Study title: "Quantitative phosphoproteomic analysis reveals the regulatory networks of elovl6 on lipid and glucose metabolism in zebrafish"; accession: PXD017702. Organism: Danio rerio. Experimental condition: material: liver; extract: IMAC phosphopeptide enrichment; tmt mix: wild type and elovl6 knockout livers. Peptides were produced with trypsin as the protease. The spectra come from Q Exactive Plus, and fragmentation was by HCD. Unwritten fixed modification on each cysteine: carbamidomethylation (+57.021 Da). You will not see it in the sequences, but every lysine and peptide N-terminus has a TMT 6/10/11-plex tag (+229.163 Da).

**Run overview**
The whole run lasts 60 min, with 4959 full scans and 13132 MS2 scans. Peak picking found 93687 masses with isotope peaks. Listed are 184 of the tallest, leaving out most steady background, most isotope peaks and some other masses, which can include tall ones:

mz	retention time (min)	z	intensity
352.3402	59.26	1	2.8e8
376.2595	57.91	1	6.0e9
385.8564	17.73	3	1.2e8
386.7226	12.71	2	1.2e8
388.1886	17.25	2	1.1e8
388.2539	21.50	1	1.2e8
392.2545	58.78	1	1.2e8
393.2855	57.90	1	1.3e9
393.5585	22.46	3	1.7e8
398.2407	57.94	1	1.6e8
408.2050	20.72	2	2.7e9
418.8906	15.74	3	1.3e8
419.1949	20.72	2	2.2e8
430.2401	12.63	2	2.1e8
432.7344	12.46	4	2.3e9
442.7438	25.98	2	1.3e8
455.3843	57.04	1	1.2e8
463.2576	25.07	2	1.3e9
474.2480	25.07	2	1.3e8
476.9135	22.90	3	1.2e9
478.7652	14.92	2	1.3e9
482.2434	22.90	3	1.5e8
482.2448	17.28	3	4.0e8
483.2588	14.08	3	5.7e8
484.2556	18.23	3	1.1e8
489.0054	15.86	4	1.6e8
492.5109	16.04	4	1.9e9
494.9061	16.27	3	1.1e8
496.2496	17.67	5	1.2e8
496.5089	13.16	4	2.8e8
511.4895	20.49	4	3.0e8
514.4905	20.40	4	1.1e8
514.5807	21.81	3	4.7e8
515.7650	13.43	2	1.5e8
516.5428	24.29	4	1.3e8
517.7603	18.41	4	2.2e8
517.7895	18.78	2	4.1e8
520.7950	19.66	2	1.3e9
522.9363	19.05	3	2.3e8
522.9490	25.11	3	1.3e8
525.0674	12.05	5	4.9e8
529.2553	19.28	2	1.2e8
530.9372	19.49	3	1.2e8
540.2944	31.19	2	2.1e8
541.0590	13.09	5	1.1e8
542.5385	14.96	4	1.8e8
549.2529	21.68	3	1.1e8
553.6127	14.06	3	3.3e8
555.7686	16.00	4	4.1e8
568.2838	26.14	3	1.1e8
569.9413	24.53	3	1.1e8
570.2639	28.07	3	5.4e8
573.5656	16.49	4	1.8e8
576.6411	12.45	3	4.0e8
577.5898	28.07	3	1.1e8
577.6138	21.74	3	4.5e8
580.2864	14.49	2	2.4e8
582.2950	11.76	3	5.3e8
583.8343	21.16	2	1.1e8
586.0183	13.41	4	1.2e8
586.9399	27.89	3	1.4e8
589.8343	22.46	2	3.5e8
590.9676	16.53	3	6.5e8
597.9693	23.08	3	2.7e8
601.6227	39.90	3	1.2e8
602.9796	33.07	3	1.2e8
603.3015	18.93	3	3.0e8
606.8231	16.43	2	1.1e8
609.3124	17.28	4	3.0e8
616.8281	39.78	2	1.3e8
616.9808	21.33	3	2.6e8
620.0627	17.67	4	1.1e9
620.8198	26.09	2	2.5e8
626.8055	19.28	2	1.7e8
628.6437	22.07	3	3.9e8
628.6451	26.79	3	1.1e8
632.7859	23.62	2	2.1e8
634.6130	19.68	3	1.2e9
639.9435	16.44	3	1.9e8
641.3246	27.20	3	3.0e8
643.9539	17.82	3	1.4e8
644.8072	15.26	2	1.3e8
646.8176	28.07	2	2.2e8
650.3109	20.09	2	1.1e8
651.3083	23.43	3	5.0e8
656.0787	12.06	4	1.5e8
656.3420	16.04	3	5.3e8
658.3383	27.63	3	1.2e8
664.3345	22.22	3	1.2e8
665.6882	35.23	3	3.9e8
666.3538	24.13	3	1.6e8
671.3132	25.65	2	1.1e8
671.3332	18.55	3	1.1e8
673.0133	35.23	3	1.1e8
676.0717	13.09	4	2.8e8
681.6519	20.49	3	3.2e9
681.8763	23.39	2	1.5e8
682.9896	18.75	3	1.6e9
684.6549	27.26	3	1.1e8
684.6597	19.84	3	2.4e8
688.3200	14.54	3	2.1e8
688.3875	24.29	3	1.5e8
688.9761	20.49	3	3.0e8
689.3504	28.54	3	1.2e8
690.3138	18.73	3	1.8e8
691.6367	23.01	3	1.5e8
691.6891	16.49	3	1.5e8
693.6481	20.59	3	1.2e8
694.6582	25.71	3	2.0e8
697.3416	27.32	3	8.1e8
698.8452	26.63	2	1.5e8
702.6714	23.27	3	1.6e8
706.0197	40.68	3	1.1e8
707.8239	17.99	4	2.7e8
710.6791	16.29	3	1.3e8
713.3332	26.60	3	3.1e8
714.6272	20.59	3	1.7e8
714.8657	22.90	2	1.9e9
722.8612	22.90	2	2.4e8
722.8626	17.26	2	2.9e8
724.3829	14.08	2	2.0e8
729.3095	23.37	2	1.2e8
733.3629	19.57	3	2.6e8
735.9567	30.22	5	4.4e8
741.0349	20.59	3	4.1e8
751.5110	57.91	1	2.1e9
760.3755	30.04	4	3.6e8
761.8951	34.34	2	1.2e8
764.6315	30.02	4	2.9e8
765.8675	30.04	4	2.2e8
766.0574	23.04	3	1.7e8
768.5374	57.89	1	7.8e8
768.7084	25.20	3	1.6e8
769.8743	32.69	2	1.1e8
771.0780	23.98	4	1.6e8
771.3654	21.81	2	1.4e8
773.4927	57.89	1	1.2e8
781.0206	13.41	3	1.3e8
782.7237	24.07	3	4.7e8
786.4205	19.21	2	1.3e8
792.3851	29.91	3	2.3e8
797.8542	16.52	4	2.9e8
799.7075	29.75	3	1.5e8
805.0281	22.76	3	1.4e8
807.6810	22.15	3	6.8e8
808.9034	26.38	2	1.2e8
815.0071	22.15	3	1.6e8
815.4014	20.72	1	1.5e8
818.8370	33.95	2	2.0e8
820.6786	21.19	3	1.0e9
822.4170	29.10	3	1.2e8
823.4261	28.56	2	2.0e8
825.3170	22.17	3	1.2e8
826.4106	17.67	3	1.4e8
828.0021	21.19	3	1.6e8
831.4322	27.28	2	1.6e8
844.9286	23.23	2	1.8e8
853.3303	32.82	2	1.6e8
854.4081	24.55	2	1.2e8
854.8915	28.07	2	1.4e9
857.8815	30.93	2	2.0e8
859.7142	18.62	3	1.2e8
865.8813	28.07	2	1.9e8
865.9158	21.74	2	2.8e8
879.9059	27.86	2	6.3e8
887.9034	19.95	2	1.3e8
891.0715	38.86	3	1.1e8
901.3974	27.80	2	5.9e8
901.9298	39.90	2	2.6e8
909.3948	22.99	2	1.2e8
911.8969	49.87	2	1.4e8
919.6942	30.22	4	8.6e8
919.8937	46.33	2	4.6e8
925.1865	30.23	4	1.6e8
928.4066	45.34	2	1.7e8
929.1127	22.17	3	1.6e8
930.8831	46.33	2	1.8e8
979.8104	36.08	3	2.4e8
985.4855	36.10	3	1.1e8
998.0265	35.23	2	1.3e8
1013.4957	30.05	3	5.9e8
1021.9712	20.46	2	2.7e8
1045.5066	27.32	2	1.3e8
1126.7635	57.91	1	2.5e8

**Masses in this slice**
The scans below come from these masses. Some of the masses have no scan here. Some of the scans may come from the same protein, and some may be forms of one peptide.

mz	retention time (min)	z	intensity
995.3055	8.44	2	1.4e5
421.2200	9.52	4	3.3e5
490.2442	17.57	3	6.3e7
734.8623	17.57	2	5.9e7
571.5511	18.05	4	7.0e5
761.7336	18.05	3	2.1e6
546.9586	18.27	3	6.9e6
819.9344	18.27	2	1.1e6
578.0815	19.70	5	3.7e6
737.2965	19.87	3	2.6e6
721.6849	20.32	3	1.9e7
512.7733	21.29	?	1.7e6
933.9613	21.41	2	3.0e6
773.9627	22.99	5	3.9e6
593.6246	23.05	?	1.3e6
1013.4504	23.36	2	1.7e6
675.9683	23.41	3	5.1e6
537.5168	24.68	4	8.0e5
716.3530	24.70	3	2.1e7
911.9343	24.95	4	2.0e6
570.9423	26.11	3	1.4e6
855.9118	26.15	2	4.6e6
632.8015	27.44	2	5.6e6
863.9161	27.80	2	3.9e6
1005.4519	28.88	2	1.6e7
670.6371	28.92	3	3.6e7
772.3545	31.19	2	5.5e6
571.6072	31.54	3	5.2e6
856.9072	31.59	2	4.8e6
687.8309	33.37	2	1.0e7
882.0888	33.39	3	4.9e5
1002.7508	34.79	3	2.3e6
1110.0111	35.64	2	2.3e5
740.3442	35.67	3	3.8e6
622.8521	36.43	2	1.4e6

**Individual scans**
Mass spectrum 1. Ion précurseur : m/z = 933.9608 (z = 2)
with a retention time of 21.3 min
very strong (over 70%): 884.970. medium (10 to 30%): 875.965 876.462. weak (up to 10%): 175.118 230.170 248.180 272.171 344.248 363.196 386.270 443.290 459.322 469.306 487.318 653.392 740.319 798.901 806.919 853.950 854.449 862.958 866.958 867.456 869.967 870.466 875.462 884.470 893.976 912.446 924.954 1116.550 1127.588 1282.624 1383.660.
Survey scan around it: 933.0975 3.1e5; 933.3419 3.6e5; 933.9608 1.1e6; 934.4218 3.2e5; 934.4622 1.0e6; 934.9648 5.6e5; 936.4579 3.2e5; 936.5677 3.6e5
Best match: RTPS[+79.9663]TSSTLTYSTR
Estimated probability: 80%
Protein: E3 ubiquitin-protein ligase TRAF7 (traf7, A1L1U9), if the peptide is right
Assigned peaks:
y1 175.12
whole tag 230.17
y3 363.20
b1 386.27
a2 459.32
b2-H2O 469.31
b2 487.32
b4-H3PO4 653.39
precursor-H3PO4++ 884.97
precursor-H2O++ 924.95
y10 1116.55
y12-H3PO4 1282.62
y13-H3PO4 1383.66

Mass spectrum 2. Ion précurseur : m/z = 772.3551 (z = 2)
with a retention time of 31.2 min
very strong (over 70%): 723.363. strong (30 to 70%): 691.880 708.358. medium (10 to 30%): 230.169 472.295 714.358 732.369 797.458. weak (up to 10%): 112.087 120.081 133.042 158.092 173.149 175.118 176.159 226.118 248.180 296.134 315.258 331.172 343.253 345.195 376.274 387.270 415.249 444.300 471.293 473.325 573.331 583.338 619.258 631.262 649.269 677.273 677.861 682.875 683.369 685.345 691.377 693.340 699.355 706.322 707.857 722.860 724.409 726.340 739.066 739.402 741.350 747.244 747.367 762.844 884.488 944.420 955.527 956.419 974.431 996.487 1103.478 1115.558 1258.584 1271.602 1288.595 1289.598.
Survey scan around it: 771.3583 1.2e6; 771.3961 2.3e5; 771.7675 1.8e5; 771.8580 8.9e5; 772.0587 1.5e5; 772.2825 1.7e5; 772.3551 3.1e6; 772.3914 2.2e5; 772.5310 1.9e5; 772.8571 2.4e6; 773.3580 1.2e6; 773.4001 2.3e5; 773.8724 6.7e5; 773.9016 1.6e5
Best match: LEPLDSACS[+79.9663]SR
Estimated probability: 50%
Alternative assignments: LEPLDSACSS[+79.9663]R, 45%
These differ only in where the modification sits.
Protein: BLOC-2 complex member HPS5 (hps5, Q0VA83)
Assigned peaks, taking the likeliest candidate:
immonium R-NH3 112.09
immonium C(cam) 133.04
y1-NH3 158.09
y1 175.12
whole tag 230.17
a1 315.26
y3-H3PO4 331.17
b1 343.25
a2 444.30
b2 472.30
y6-H3PO4 649.27
precursor-H3PO4++ 723.36
y6 747.24
b5 797.46
b6 884.49
b7 955.53
y9-H3PO4 974.43
y10-H3PO4 1103.48
b8 1115.56
b10-H3PO4 1271.60

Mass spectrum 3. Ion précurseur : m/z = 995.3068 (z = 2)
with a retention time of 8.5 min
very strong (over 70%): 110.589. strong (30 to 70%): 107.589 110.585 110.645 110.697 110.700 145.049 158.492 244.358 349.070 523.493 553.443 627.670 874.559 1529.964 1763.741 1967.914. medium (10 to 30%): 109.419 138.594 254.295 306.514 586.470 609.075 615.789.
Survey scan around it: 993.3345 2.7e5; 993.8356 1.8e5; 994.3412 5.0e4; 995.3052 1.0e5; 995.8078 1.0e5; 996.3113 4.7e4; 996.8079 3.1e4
Best match: no peptide assigned

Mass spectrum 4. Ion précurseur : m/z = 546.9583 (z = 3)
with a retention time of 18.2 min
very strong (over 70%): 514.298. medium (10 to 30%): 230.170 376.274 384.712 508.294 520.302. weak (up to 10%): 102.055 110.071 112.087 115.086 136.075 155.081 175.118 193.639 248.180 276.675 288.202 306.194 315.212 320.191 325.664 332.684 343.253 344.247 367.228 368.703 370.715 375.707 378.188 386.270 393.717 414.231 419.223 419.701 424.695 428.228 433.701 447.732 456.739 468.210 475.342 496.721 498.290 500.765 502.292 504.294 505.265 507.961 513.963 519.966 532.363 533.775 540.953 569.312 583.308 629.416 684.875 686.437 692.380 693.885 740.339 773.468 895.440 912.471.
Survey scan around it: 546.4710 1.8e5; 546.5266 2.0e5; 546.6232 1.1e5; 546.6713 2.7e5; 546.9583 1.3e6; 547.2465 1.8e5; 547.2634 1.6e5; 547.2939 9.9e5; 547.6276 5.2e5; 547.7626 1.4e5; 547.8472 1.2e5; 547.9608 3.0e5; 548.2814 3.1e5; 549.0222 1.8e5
Best match: RPS[+79.9663]SESGPGVK
Estimated probability: 98%
Protein: PHD finger protein 3 isoform X1 (phf3, A0AC58H2V9)
Assigned peaks:
immonium E 102.06
immonium R-NH3 112.09
int(GP) 155.08
b1++ 193.64
whole tag 230.17
b3-H3PO4++ 276.68
y4++ 315.21
b4-H3PO4++ 320.19
b3++ 325.66
y1 376.27
b5-H3PO4++ 384.71
b1 386.27
b5-H2O++ 424.70
b6-H3PO4++ 428.23
b5++ 433.70
b7-H3PO4++ 456.74
b6-H2O++ 468.21
y2 475.34
b7-H2O++ 496.72
b8-H3PO4++ 505.27
precursor-H3PO4+++ 514.30
y3 532.36
b9-H3PO4++ 533.78
precursor-H2O+++ 540.95
b10-H3PO4++ 583.31
y4 629.42
y5 686.44
y6 773.47
b7-H3PO4 912.47

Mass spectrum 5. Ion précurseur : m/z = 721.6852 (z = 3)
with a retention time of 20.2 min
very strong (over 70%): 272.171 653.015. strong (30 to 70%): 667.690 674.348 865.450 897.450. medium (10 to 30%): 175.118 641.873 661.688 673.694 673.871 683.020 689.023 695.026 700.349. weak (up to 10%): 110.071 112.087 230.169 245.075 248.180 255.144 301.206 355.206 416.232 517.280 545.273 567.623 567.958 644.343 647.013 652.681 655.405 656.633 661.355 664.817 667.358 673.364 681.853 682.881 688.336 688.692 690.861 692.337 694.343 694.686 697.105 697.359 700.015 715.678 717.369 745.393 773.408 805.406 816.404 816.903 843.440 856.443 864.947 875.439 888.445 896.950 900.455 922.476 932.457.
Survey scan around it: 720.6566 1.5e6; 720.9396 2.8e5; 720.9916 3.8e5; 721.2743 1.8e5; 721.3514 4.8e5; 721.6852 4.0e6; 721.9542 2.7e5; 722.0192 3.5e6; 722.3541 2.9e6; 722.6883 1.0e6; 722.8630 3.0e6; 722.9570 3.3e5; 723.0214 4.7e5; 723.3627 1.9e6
Best match: ADEVTM[+15.9949]GESSKTT[+79.9663]PR
Estimated probability: 95%
Protein: Paralemmin-1 (palm1a, A0A8M2B2U8)
Assigned peaks:
immonium R-NH3 112.09
y1 175.12
whole tag 230.17
y2-NH3 255.14
y2 272.17
b1 301.21
y3-H3PO4 355.21
b2 416.23
a3 517.28
b3 545.27
b4 644.34
precursor-H3PO4+++ 689.02
precursor-CH4SO+++ 700.35
precursor-H2O+++ 715.68
b5 745.39
b11++ 805.41
b13-H3PO4++ 897.45

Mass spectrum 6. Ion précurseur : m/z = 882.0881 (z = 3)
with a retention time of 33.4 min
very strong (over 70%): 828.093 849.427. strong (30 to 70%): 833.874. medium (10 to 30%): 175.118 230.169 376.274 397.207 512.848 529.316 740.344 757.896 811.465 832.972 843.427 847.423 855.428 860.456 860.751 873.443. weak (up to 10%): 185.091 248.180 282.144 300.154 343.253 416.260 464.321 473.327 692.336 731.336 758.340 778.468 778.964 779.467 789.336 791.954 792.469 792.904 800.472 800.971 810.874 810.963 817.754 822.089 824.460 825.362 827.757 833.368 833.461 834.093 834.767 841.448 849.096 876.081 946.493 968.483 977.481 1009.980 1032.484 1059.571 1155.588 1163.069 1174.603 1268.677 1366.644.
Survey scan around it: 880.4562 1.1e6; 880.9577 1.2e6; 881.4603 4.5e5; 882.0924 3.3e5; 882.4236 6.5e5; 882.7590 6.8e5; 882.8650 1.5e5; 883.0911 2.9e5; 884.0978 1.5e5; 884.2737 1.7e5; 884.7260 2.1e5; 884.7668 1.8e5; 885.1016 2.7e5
Best match: LADAM[+15.9949]SES[+79.9663]PSRDIVGSGTELQR
Estimated probability: 55%
Alternative assignments: LADAM[+15.9949]S[+79.9663]ESPSRDIVGSGTELQR, 35%
These differ only in where the modification sits.
Protein: BCAS3 microtubule associated cell migration factor (bcas3, A0A8M2B3U5)
Assigned peaks, taking the likeliest candidate:
y1 175.12
whole tag 230.17
b1 343.25
y3 416.26
b3 529.32
y14++ 757.90
y8 847.42
precursor-H3PO4+++ 849.43
precursor-CH4SO+++ 860.75
precursor-H2O+++ 876.08
y9 946.49
b8-H3PO4 1032.48
y10 1059.57
y11 1174.60

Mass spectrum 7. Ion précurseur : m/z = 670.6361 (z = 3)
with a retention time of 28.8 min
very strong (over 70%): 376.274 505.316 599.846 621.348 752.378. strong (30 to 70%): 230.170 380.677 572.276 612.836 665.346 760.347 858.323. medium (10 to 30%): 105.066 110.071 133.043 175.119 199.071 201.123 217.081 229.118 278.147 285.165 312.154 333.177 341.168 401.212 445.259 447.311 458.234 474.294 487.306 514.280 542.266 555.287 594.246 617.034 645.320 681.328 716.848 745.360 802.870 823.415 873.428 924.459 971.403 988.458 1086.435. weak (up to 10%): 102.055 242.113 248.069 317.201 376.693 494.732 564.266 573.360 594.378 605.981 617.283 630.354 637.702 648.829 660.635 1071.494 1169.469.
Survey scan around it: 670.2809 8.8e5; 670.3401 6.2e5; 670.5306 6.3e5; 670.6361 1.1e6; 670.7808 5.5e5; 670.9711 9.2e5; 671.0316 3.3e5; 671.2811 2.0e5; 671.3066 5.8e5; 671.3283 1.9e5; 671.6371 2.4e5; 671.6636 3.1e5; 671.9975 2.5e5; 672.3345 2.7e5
Best match: SQS[+79.9663]MDIDTASCEK
Estimated probability: 99%
Protein: Ubiquitin conjugation factor E4 B (ube4b, A0A8M9PKI9)
Assigned peaks:
immonium E 102.06
immonium C(cam) 133.04
int(DT-H2O) 199.07
int(DI-CO) 201.12
int(DT) 217.08
int(DI) 229.12
whole tag 230.17
int(SC) 248.07
b1 317.20
y3++ 333.18
y1 376.27
y4++ 376.69
b2 445.26
y2-H2O 487.31
y2 505.32
b3-H3PO4 514.28
b3-H2O 594.25
b4-H3PO4 645.32
y3 665.35
y4 752.38
b5-H3PO4 760.35
y5 823.42
b5 858.32
b6-H3PO4 873.43
y6 924.46
b6 971.40
b7-H3PO4 988.46
b7 1086.44
b8-H2O 1169.47

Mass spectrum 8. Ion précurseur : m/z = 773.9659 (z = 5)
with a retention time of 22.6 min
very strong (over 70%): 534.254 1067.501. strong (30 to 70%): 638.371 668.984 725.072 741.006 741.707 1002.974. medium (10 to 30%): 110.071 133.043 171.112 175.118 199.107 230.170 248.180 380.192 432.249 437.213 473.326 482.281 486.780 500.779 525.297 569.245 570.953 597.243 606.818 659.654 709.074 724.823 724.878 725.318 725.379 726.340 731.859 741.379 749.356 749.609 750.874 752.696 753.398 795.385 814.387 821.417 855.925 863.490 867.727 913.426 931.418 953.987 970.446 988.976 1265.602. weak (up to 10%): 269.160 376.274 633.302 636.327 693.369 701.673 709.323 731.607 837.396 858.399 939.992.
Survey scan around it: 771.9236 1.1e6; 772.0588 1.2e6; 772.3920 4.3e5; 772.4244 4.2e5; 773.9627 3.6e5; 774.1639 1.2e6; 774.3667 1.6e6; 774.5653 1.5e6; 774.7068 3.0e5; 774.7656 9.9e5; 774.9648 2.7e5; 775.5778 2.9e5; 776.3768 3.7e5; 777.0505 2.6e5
Best match: TGHPLQHPNGT[+79.9663]RDSPVPPGQGCPTPGCN[+0.9840]GVGHIR via the M+1 peak
Estimated probability: 75%
Protein: Lethal(3)malignant brain tumor-like protein 4 isoform X1 (l3mbtl1b, A0AC58HJN2), if the peptide is right
Assigned peaks:
immonium H 110.07
immonium C(cam) 133.04
y1 175.12
whole tag 230.17
int(PPGQ) 380.19
b6++ 432.25
int(PPGQG) 437.21
y4 482.28
b7++ 500.78
b3 525.30
y10++ 534.25
int(PPGQGC) 597.24
y12++ 633.30
y6 638.37
y7 753.40
b6 863.49
y8 913.43
y18++ 931.42
y9 970.45
y10 1067.50
y12 1265.60

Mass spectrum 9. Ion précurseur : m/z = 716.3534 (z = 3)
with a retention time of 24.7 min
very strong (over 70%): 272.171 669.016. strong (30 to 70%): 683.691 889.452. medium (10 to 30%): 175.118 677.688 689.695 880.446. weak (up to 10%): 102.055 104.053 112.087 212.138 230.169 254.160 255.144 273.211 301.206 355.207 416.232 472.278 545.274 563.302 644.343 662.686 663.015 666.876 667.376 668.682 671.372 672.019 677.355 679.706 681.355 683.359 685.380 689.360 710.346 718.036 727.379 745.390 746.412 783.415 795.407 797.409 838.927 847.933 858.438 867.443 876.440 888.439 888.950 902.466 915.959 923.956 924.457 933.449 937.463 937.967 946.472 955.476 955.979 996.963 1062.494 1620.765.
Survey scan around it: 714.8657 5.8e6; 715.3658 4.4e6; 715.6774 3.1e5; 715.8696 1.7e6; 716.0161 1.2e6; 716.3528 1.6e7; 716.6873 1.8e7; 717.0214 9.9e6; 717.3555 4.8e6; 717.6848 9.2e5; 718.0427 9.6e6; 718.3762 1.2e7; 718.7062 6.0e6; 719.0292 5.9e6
Relative to scan 5, this peptide measures about 16.00 Da lighter. Recurring here: that scan's b1, b2, b3, b4, b5, y1 and y2. Moved by the same mass, divided by the ion's charge: scan 5's b11++ to 797.41.
Best match: ADEVTMGESSKTT[+79.9663]PR
Estimated probability: 98%
Protein: Paralemmin-1 (palm1a, A0A8M2B2U8)
Assigned peaks:
immonium E 102.06
immonium M 104.05
immonium R-NH3 112.09
y1 175.12
whole tag 230.17
y2-H2O 254.16
y2-NH3 255.14
y2 272.17
a1 273.21
b1 301.21
y3-H3PO4 355.21
b2 416.23
b3 545.27
b4 644.34
precursor-H3PO4+++ 683.69
precursor-H2O+++ 710.35
b5-H2O 727.38
b5 745.39
b11++ 797.41
b12-H2O++ 838.93
b12++ 847.93
b13-H3PO4++ 889.45
b7 933.45
b8 1062.49

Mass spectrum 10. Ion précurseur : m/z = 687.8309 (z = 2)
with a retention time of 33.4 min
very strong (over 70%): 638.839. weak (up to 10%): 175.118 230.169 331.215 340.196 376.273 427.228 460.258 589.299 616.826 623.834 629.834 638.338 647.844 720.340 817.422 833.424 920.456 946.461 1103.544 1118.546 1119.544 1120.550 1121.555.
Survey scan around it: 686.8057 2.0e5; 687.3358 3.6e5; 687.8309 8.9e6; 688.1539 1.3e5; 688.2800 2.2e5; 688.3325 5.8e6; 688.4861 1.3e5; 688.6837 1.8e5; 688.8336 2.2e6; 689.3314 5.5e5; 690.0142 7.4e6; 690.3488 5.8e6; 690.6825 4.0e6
Best match: TEEMISLS[+79.9663]R
Estimated probability: 95%
Alternative assignments: TEEMIS[+79.9663]LSR, 5%
These differ only in where the modification sits.
Protein: Nectin cell adhesion molecule 4b (nectin4b, A0A0R4ICR1)
Assigned peaks, taking the likeliest candidate:
y1 175.12
whole tag 230.17
b1 331.22
b2 460.26
b3 589.30
precursor-H3PO4++ 638.84
b4 720.34
y7-H3PO4 817.42
b5 833.42
b6 920.46
y8-H3PO4 946.46

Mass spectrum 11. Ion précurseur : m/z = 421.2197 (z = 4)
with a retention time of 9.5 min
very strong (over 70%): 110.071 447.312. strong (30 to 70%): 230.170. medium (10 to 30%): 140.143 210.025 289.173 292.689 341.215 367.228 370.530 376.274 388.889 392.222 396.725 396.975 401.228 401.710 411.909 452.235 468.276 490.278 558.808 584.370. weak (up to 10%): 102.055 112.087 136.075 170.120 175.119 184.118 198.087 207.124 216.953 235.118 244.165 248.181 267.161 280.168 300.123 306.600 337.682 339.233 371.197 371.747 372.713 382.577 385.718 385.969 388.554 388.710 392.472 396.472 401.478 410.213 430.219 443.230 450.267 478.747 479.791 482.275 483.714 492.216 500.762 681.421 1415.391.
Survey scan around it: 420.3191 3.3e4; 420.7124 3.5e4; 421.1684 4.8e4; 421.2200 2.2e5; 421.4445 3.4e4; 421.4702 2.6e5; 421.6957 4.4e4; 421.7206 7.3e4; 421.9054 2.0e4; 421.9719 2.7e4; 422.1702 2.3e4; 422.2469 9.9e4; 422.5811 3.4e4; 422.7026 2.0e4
Best match: HTHS[+79.9663]QTPHAK
Estimated probability: 98%
Protein: Glucagon receptor isoform X1 (gcgrb, A0AC58G0B9)
Assigned peaks:
immonium H 110.07
b1++ 184.12
int(PH-CO) 207.12
whole tag 230.17
int(PH) 235.12
y3++ 292.69
b4-H3PO4++ 337.68
a1 339.23
y4++ 341.22
b1 367.23
y1 376.27
precursor-H3PO4++++ 396.73
precursor-H3PO4++++ isotope 396.98
b5-H3PO4++ 401.71
y2 447.31
b2-H2O 450.27
b6-H3PO4++ 452.24
b2 468.28
y7-H3PO4++ 490.28
b6-H2O++ 492.22
b7-H3PO4++ 500.76
y8-H3PO4++ 558.81
y3 584.37
y4 681.42

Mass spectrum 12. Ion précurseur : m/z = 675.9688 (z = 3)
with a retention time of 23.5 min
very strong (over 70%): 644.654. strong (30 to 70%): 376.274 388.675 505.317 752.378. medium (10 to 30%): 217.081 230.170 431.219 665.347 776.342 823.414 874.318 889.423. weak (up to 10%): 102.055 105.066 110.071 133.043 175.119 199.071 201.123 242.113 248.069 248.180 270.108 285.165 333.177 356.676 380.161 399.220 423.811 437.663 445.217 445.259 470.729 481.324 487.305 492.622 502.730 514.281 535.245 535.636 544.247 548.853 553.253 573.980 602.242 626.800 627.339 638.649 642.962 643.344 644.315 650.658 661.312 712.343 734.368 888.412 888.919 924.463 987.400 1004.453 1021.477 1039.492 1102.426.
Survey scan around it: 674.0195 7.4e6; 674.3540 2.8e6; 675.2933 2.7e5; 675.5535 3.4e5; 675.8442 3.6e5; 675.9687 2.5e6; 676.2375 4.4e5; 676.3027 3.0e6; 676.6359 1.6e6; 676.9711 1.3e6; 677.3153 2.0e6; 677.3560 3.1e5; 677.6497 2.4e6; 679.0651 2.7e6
Against scan 7, the neutral mass is about 16.00 Da heavier. The peaks in common include scan 7's b2, y1, y2, y3, y3++, y4, y5 and y6. Moved by the same mass: scan 7's b5 to 874.32, b6 to 987.40, b7 to 1102.43.
Best match: SQS[+79.9663]M[+15.9949]DIDTASCEK
Estimated probability: 95%
Alternative assignments: S[+79.9663]QSM[+15.9949]DIDTASCEK, 5%
These differ only in where the modification sits.
Protein: Ubiquitin conjugation factor E4 B (ube4b, A0A8M9PKI9)
Assigned peaks, taking the likeliest candidate:
immonium E 102.06
immonium C(cam) 133.04
int(DT-H2O) 199.07
int(DT) 217.08
whole tag 230.17
int(SC) 248.07
y3++ 333.18
y1 376.27
b2 445.26
y2-H2O 487.31
y2 505.32
b3-H3PO4 514.28
b4-H3PO4 661.31
y3 665.35
y4-H2O 734.37
y4 752.38
b5-H3PO4 776.34
y5 823.41
b5 874.32
b6-H3PO4 889.42
y6 924.46
b6 987.40
b7-H3PO4 1004.45
y7-H2O 1021.48
y7 1039.49
b7 1102.43

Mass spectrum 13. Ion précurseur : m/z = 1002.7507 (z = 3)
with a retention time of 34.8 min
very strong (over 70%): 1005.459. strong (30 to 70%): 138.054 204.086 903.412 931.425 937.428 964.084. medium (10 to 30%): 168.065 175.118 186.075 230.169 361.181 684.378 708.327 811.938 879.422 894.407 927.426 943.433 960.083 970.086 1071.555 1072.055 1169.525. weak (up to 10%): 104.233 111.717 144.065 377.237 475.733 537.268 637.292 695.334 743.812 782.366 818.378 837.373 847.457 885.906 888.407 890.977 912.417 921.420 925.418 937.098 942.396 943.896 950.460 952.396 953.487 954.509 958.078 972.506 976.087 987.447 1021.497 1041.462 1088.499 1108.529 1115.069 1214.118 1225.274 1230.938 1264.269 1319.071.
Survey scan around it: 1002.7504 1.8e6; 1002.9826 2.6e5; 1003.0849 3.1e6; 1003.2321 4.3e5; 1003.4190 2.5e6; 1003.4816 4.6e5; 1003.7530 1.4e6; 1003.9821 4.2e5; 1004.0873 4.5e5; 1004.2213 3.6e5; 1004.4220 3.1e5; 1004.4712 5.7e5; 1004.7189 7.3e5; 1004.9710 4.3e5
Best match: FCSASCVQPSS[+79.9663]GRST[+79.9663]PAEAFEGER
Estimated probability: 40%
Alternative assignments: FCSASCVQPS[+79.9663]SGRST[+79.9663]PAEAFEGER, 30%; FCSASCVQPSSGRS[+79.9663]T[+79.9663]PAEAFEGER, 15%; FCSASCVQPSS[+79.9663]GRS[+79.9663]TPAEAFEGER, 5%
These differ only in where the modification sits.
Protein: Lethal(3)malignant brain tumor-like protein 4 isoform X1 (l3mbtl1b, A0AC58HJN2)
Assigned peaks, taking the likeliest candidate:
y1 175.12
whole tag 230.17
y3 361.18
b1 377.24
b2 537.27
y5 637.29
b4 695.33
y6 708.33
y13++ 743.81
b5 782.37
b13-H3PO4++ 818.38
y7 837.37
b6 942.40
b15-H3PO4++ 952.40
precursor-H3PO4+++ 970.09
y9-H2O 987.45
y9 1005.46
b7 1041.46
y10-H3PO4 1088.50
b8 1169.53

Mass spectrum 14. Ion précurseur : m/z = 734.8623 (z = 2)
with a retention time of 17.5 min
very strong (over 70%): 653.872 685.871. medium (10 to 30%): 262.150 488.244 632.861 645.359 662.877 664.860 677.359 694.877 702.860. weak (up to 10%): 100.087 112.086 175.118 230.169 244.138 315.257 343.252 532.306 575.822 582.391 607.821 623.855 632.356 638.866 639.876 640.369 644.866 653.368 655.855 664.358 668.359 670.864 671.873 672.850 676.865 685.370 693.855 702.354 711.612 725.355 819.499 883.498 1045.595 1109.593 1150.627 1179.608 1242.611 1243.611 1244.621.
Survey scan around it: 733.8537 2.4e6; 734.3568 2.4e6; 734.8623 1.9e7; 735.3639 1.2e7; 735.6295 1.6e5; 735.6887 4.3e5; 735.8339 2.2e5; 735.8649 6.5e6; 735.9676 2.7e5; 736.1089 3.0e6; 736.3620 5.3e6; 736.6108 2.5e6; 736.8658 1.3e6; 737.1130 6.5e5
Best match: LM[+15.9949]RPAS[+79.9663]PESR
Estimated probability: 99%
Protein: ATPase MORC2 (morc2, Q68EG7)
Assigned peaks:
immonium R-NH3 112.09
y1 175.12
whole tag 230.17
y2-H2O 244.14
y2 262.15
a1 315.26
b1 343.25
y4 488.24
b3-CH4SO 582.39
precursor-H3PO4++ 685.87
precursor-CH4SO++ 702.86
y7-H3PO4 725.36
b6-H3PO4 883.50
b8-H3PO4 1109.59

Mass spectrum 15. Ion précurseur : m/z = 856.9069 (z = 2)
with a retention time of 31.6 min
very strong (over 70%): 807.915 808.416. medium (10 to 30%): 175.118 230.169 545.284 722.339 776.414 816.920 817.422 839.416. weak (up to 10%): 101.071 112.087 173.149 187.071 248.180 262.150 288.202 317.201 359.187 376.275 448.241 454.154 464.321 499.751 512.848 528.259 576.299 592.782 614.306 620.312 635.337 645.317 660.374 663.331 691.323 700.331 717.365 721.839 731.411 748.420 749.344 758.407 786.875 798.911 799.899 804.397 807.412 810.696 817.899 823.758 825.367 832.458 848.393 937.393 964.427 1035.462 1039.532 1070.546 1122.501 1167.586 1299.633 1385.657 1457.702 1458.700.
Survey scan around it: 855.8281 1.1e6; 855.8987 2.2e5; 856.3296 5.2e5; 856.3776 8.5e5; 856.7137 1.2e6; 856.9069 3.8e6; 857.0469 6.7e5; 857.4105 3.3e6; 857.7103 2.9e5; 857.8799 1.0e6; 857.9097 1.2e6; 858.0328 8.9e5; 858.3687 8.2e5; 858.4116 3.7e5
Best match: SMQSLPQS[+79.9663]PCIR
Estimated probability: 99%
Protein: Pro-interleukin-16 (il16, A0A8M9QCG1)
Assigned peaks:
immonium Q 101.07
immonium R-NH3 112.09
y1 175.12
whole tag 230.17
y2 288.20
b1 317.20
b2 448.24
y4-NH3 528.26
y4 545.28
b3 576.30
y5-H3PO4 614.31
a4 635.34
b4-H2O 645.32
b4 663.33
a5 748.42
b5-H2O 758.41
b5 776.41
precursor-H3PO4++ 807.92
precursor-H3PO4++ isotope 808.42
y7-H3PO4 839.42
precursor-NH3++ 848.39
y7 937.39
y9-H3PO4 1039.53
b8-H3PO4 1070.55

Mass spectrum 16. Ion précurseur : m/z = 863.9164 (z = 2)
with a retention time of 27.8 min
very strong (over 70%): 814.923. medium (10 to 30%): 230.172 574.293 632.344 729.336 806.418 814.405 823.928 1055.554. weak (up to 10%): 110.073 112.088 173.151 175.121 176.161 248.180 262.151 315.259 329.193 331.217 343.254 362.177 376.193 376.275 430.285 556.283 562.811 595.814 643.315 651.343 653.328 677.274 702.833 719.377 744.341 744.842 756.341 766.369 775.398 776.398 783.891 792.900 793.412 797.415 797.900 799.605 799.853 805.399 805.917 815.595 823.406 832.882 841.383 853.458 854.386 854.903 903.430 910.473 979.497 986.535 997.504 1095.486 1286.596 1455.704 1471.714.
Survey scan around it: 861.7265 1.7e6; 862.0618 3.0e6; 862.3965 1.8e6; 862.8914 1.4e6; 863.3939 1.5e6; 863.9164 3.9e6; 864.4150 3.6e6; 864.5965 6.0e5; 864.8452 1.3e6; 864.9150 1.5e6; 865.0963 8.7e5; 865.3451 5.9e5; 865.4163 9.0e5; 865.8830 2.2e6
Best match: LSSDSGPLS[+79.9663]PTNSR
Estimated probability: 99%
Protein: PHD finger protein 3 isoform X1 (phf3, A0AC58H2V9)
Assigned peaks:
y1 175.12
whole tag 230.17
y2 262.15
a1 315.26
b1 343.25
y3 376.19
b2 430.29
y5-H2O 556.28
y5 574.29
b4 632.34
y6-H3PO4 643.32
b5 719.38
b6 776.40
precursor-H3PO4++ 814.92
y8-H3PO4 853.46
precursor-H2O++ 854.90
y9-H3PO4 910.47
b8 986.54
y10-H3PO4 997.50
b9-H3PO4 1055.55
y10 1095.49
y13-H3PO4 1286.60

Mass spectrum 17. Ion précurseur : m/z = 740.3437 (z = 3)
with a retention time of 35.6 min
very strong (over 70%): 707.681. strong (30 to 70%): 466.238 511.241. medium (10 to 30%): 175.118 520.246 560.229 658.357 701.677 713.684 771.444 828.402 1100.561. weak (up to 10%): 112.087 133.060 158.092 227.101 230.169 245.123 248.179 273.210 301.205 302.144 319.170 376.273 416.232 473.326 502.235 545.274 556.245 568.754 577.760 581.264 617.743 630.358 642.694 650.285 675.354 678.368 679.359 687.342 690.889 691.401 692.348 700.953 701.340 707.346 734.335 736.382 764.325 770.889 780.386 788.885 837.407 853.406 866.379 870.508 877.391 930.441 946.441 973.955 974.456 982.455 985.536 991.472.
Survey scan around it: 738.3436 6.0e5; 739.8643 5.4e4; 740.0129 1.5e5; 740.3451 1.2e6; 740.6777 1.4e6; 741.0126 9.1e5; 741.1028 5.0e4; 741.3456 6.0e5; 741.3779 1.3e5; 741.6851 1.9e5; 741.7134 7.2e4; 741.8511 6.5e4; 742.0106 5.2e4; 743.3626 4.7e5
Best match: ADELLVDDTRNS[+79.9663]DFGSR
Estimated probability: 98%
Protein: Spliceosome-associated factor 1, recruiter of U4/U6.U5 tri-snRNP (sart1, Q6DG11)
Assigned peaks:
immonium R-NH3 112.09
y1-NH3 158.09
y1 175.12
whole tag 230.17
y2-NH3 245.12
a1 273.21
b1 301.21
y3-NH3 302.14
y3 319.17
b2 416.23
y4 466.24
y9-H3PO4++ 511.24
b3 545.27
y9++ 560.23
y10-H3PO4++ 568.75
y5 581.26
y10++ 617.74
a4 630.36
y6-H3PO4 650.29
b4 658.36
b10++ 679.36
precursor-H3PO4+++ 707.68
precursor-H2O+++ 734.34
b11++ 736.38
y7-H3PO4 764.33
b12-H3PO4++ 770.89
b5 771.44
y14-H3PO4++ 788.89
b13-H3PO4++ 828.40
y15-H3PO4++ 853.41
b6 870.51
b13++ 877.39
b15-H3PO4++ 930.44
b16-H3PO4++ 973.96
b16-H3PO4++ isotope 974.46
b7 985.54
b8 1100.56

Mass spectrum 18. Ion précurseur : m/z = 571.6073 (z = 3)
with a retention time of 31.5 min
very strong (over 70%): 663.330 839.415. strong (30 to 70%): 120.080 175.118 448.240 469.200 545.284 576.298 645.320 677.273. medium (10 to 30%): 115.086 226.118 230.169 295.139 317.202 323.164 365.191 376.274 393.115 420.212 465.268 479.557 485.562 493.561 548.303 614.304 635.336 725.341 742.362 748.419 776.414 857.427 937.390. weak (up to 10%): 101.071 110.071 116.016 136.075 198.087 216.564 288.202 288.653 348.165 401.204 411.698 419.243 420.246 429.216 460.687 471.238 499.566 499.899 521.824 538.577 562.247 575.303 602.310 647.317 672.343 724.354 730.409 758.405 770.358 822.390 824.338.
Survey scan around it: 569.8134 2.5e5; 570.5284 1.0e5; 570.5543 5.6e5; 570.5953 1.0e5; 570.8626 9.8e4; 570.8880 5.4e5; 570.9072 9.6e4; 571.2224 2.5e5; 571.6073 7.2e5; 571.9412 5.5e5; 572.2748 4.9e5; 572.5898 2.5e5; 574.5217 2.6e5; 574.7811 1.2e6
The same neutral mass as scan 15, at another charge and at about the same time. Recurring here: that scan's b2, b3, b4, b5, y1, y2, y4 and y7.
Best match: SMQSLPQS[+79.9663]PCIR
Estimated probability: 99%
Protein: Pro-interleukin-16 (il16, A0A8M9QCG1)
Assigned peaks:
immonium Q 101.07
y1 175.12
int(PQ) 226.12
whole tag 230.17
y2 288.20
b1 317.20
int(PQS[+79.9663]) 393.12
y7-H3PO4++ 420.21
a2 420.25
b2 448.24
y7-NH3++ 460.69
y7++ 469.20
y4 545.28
a3 548.30
b3 576.30
y5-H3PO4 614.30
a4 635.34
b4-H2O 645.32
b4 663.33
y6-H3PO4 742.36
a5 748.42
b5-H2O 758.41
b5 776.41
y7-H3PO4 839.42
y7 937.39

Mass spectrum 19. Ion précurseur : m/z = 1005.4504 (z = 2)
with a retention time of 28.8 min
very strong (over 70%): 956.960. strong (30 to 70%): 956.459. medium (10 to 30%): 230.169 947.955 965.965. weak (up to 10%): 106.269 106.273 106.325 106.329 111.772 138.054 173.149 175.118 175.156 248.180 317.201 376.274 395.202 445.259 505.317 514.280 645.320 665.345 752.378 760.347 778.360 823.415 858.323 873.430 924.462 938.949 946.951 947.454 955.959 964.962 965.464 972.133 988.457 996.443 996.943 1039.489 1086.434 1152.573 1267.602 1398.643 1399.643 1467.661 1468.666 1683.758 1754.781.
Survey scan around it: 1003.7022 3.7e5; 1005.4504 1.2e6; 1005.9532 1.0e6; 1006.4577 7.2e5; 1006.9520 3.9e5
Same neutral mass as scan 7, at another charge and at about the same time. Recurring here: scan 7's b5, b7, y1, y2, y3, y4, y5 and y6.
Best match: SQS[+79.9663]MDIDTASCEK
Estimated probability: 99%
Protein: Ubiquitin conjugation factor E4 B (ube4b, A0A8M9PKI9)
Assigned peaks:
whole tag 230.17
b1 317.20
y1 376.27
b2 445.26
y2 505.32
b3-H3PO4 514.28
b4-H3PO4 645.32
y3 665.35
y4 752.38
b5-H3PO4 760.35
y5 823.42
b5 858.32
b6-H3PO4 873.43
y6 924.46
precursor-H3PO4++ 956.46
precursor-H3PO4++ isotope 956.96
b7-H3PO4 988.46
precursor-H2O++ 996.44
precursor-NH3++ 996.94
y7 1039.49
b7 1086.43
y8 1152.57
y9 1267.60
y10 1398.64
y10 isotope 1399.64
y11-H3PO4 1467.66
y11-H3PO4 isotope 1468.67

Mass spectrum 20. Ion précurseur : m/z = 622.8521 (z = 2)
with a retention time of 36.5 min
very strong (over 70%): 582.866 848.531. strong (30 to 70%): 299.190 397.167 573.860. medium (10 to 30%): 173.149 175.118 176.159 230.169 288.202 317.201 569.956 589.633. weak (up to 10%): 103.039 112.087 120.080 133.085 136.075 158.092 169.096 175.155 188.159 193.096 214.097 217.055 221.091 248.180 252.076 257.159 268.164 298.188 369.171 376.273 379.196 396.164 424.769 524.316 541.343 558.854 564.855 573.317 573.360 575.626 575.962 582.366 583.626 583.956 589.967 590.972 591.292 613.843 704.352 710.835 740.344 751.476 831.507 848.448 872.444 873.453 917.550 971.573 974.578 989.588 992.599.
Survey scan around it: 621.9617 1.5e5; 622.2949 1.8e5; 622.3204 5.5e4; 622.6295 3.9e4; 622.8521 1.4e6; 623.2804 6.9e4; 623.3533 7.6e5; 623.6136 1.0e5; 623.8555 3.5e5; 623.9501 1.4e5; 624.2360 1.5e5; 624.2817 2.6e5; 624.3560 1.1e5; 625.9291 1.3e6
Best match: S[+79.9663]PPLPAVVR
Estimated probability: 99%
Protein: ATPase MORC2 (morc2, Q68EG7)
Assigned peaks:
immonium R-NH3 112.09
y1-NH3 158.09
int(PA) 169.10
y1 175.12
whole tag 230.17
y2-NH3 257.16
int(PAV) 268.16
a1 369.17
b1 397.17
y8++ 424.77
y5-NH3 524.32
y5 541.34
precursor-H3PO4++ 573.86
precursor-H2O++ 613.84
b4 704.35
y7 751.48
y8-NH3 831.51
y8 848.53
b6 872.44
b6 isotope 873.45

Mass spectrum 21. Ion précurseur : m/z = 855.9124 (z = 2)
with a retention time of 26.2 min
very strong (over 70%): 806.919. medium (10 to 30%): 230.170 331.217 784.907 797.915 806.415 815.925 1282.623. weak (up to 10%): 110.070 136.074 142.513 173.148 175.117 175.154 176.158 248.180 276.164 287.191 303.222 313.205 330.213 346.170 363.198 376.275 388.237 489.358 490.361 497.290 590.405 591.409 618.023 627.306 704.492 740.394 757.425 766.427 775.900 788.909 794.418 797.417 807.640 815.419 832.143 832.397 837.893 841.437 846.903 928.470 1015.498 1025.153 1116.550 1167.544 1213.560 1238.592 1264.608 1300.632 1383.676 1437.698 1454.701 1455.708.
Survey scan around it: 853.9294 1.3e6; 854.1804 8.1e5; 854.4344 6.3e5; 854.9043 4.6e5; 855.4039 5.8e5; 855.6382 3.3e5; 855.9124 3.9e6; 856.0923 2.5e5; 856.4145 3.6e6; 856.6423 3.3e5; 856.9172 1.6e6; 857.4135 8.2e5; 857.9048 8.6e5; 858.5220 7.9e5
Best match: TPS[+79.9663]TSSTLTYSTR
Estimated probability: 90%
Alternative assignments: T[+79.9663]PSTSSTLTYSTR, 5%
These differ only in where the modification sits.
Protein: E3 ubiquitin-protein ligase TRAF7 (traf7, A1L1U9)
Assigned peaks, taking the likeliest candidate:
immonium Y 136.07
y1 175.12
whole tag 230.17
y2 276.16
a1 303.22
b1 331.22
y3-NH3 346.17
y3 363.20
b3-H3PO4 497.29
y5 627.31
y6 740.39
precursor-H3PO4++ 806.92
y7 841.44
precursor-H2O++ 846.90
y8 928.47
y9 1015.50
y10 1116.55
b9-H2O 1167.54
y12-H3PO4 1282.62

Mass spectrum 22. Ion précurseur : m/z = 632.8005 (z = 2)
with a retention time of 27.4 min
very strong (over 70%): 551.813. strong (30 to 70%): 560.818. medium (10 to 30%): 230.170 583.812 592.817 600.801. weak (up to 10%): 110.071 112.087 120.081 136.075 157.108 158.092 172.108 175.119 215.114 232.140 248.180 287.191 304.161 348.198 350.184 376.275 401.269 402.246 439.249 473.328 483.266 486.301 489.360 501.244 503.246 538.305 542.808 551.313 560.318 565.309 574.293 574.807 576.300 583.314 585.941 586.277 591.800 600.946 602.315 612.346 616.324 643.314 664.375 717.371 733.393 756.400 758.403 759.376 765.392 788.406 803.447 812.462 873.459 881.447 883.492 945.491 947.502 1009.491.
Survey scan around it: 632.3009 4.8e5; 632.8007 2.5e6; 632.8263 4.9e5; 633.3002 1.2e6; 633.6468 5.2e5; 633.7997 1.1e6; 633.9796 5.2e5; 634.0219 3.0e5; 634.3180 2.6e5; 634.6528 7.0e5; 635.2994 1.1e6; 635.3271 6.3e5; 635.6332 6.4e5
Best match: GM[+15.9949]S[+79.9663]VYGLGR
Estimated probability: 99%
Protein: Calponin (cnn3b, Q32PU2)
Assigned peaks:
immonium R-NH3 112.09
immonium Y 136.08
y1-H2O 157.11
y1-NH3 158.09
y1 175.12
y2-NH3 215.11
whole tag 230.17
y2 232.14
b1 287.19
y4 402.25
b3-H3PO4 503.25
y5 565.31
precursor-H3PO4++ 583.81
precursor-CH4SO++ 600.80
b4-H3PO4 602.32
y6 664.38
y7-H3PO4 733.39

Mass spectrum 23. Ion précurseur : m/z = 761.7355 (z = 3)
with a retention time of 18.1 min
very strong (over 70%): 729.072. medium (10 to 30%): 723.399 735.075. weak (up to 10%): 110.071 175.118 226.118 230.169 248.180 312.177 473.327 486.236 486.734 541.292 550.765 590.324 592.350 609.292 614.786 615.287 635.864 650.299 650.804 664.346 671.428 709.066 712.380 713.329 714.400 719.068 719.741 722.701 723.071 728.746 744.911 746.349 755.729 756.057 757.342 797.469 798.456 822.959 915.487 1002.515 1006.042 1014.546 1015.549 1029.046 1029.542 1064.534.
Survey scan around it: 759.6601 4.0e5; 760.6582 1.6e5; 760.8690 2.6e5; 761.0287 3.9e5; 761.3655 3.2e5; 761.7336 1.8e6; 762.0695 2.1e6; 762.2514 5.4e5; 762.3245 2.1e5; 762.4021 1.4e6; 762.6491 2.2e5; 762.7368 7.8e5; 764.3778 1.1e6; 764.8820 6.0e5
Best match: NQS[+79.9663]RKESPVENTTVR
Estimated probability: 90%
Protein: Uncharacterized protein unm_hu7910 isoform X1 (unm_hu7910, A0AB32TW60)
Assigned peaks:
y1 175.12
whole tag 230.17
b3-H3PO4 541.29
y5 590.32
b6-H3PO4++ 592.35
b7-H3PO4++ 635.86
precursor-H3PO4+++ 729.07
y11++ 744.91
precursor-H2O+++ 755.73
precursor-NH3+++ 756.06
y12++ 822.96
y8 915.49
y9 1002.52
b14-H3PO4++ 1006.04

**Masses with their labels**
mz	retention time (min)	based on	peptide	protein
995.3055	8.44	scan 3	unknown	-
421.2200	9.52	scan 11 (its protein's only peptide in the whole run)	HTHS[+79.9663]QTPHAK	gcgrb (rests on one peptide)
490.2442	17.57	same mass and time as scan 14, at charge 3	LM[+15.9949]RPAS[+79.9663]PESR	morc2
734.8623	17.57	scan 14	LM[+15.9949]RPAS[+79.9663]PESR	morc2
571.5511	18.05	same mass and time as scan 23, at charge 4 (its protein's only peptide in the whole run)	NQS[+79.9663]RKESPVENTTVR	Uncharacterized protein unm_hu7910 isoform X1 (A0AB32TW60) (rests on one peptide)
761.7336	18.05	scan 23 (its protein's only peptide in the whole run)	NQS[+79.9663]RKESPVENTTVR	Uncharacterized protein unm_hu7910 isoform X1 (A0AB32TW60) (rests on one peptide)
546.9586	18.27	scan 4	RPS[+79.9663]SESGPGVK	phf3
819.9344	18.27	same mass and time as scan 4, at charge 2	RPS[+79.9663]SESGPGVK	phf3
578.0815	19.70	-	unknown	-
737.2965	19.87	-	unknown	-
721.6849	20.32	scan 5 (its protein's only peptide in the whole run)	ADEVTM[+15.9949]GESSKTT[+79.9663]PR	palm1a (rests on one peptide)
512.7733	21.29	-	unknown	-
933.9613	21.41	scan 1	RTPS[+79.9663]TSSTLTYSTR (uncertain)	traf7, if the peptide is right
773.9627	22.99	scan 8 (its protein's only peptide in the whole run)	TGHPLQHPNGT[+79.9663]RDSPVPPGQGCPTPGCN[+0.9840]GVGHIR via the M+1 peak (uncertain)	l3mbtl1b, if the peptide is right (rests on one peptide)
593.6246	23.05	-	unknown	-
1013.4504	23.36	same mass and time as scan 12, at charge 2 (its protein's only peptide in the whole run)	SQS[+79.9663]M[+15.9949]DIDTASCEK (site uncertain)	ube4b (rests on one peptide)
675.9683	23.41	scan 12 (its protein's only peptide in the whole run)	SQS[+79.9663]M[+15.9949]DIDTASCEK (site uncertain)	ube4b (rests on one peptide)
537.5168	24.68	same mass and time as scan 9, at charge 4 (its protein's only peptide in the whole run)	ADEVTMGESSKTT[+79.9663]PR	palm1a (rests on one peptide)
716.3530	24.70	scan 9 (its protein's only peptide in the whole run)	ADEVTMGESSKTT[+79.9663]PR	palm1a (rests on one peptide)
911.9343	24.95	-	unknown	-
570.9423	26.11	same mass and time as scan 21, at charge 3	TPS[+79.9663]TSSTLTYSTR (site uncertain)	traf7
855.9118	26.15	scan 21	TPS[+79.9663]TSSTLTYSTR (site uncertain)	traf7
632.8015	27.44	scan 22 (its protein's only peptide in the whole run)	GM[+15.9949]S[+79.9663]VYGLGR	cnn3b (rests on one peptide)
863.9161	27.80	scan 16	LSSDSGPLS[+79.9663]PTNSR	phf3
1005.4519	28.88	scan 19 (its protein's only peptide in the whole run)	SQS[+79.9663]MDIDTASCEK	ube4b (rests on one peptide)
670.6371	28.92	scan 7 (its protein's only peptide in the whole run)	SQS[+79.9663]MDIDTASCEK	ube4b (rests on one peptide)
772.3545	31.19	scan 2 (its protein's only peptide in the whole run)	LEPLDSACS[+79.9663]SR (site uncertain)	hps5 (rests on one peptide)
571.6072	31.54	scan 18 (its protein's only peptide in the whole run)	SMQSLPQS[+79.9663]PCIR	il16 (rests on one peptide)
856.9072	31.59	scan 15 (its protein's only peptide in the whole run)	SMQSLPQS[+79.9663]PCIR	il16 (rests on one peptide)
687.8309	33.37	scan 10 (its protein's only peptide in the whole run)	TEEMISLS[+79.9663]R (site uncertain)	nectin4b (rests on one peptide)
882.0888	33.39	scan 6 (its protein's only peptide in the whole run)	LADAM[+15.9949]SES[+79.9663]PSRDIVGSGTELQR (site uncertain)	bcas3 (rests on one peptide)
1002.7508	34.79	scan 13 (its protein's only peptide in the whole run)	FCSASCVQPSS[+79.9663]GRST[+79.9663]PAEAFEGER (site uncertain)	l3mbtl1b (rests on one peptide)
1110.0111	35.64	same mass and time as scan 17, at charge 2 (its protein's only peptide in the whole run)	ADELLVDDTRNS[+79.9663]DFGSR	sart1 (rests on one peptide)
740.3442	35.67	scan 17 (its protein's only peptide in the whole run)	ADELLVDDTRNS[+79.9663]DFGSR	sart1 (rests on one peptide)
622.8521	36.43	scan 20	S[+79.9663]PPLPAVVR	morc2

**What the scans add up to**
- Scans 4 and 16: 2 peptides of PHD finger protein 3 isoform X1 (phf3, A0AC58H2V9). These scans cover residues 556-569 and 585-595 of its 1755 residues.
- Scans 14 and 20: 2 peptides of ATPase MORC2 (morc2, Q68EG7). These scans cover residues 622-630 and 870-879 of its 1035 residues.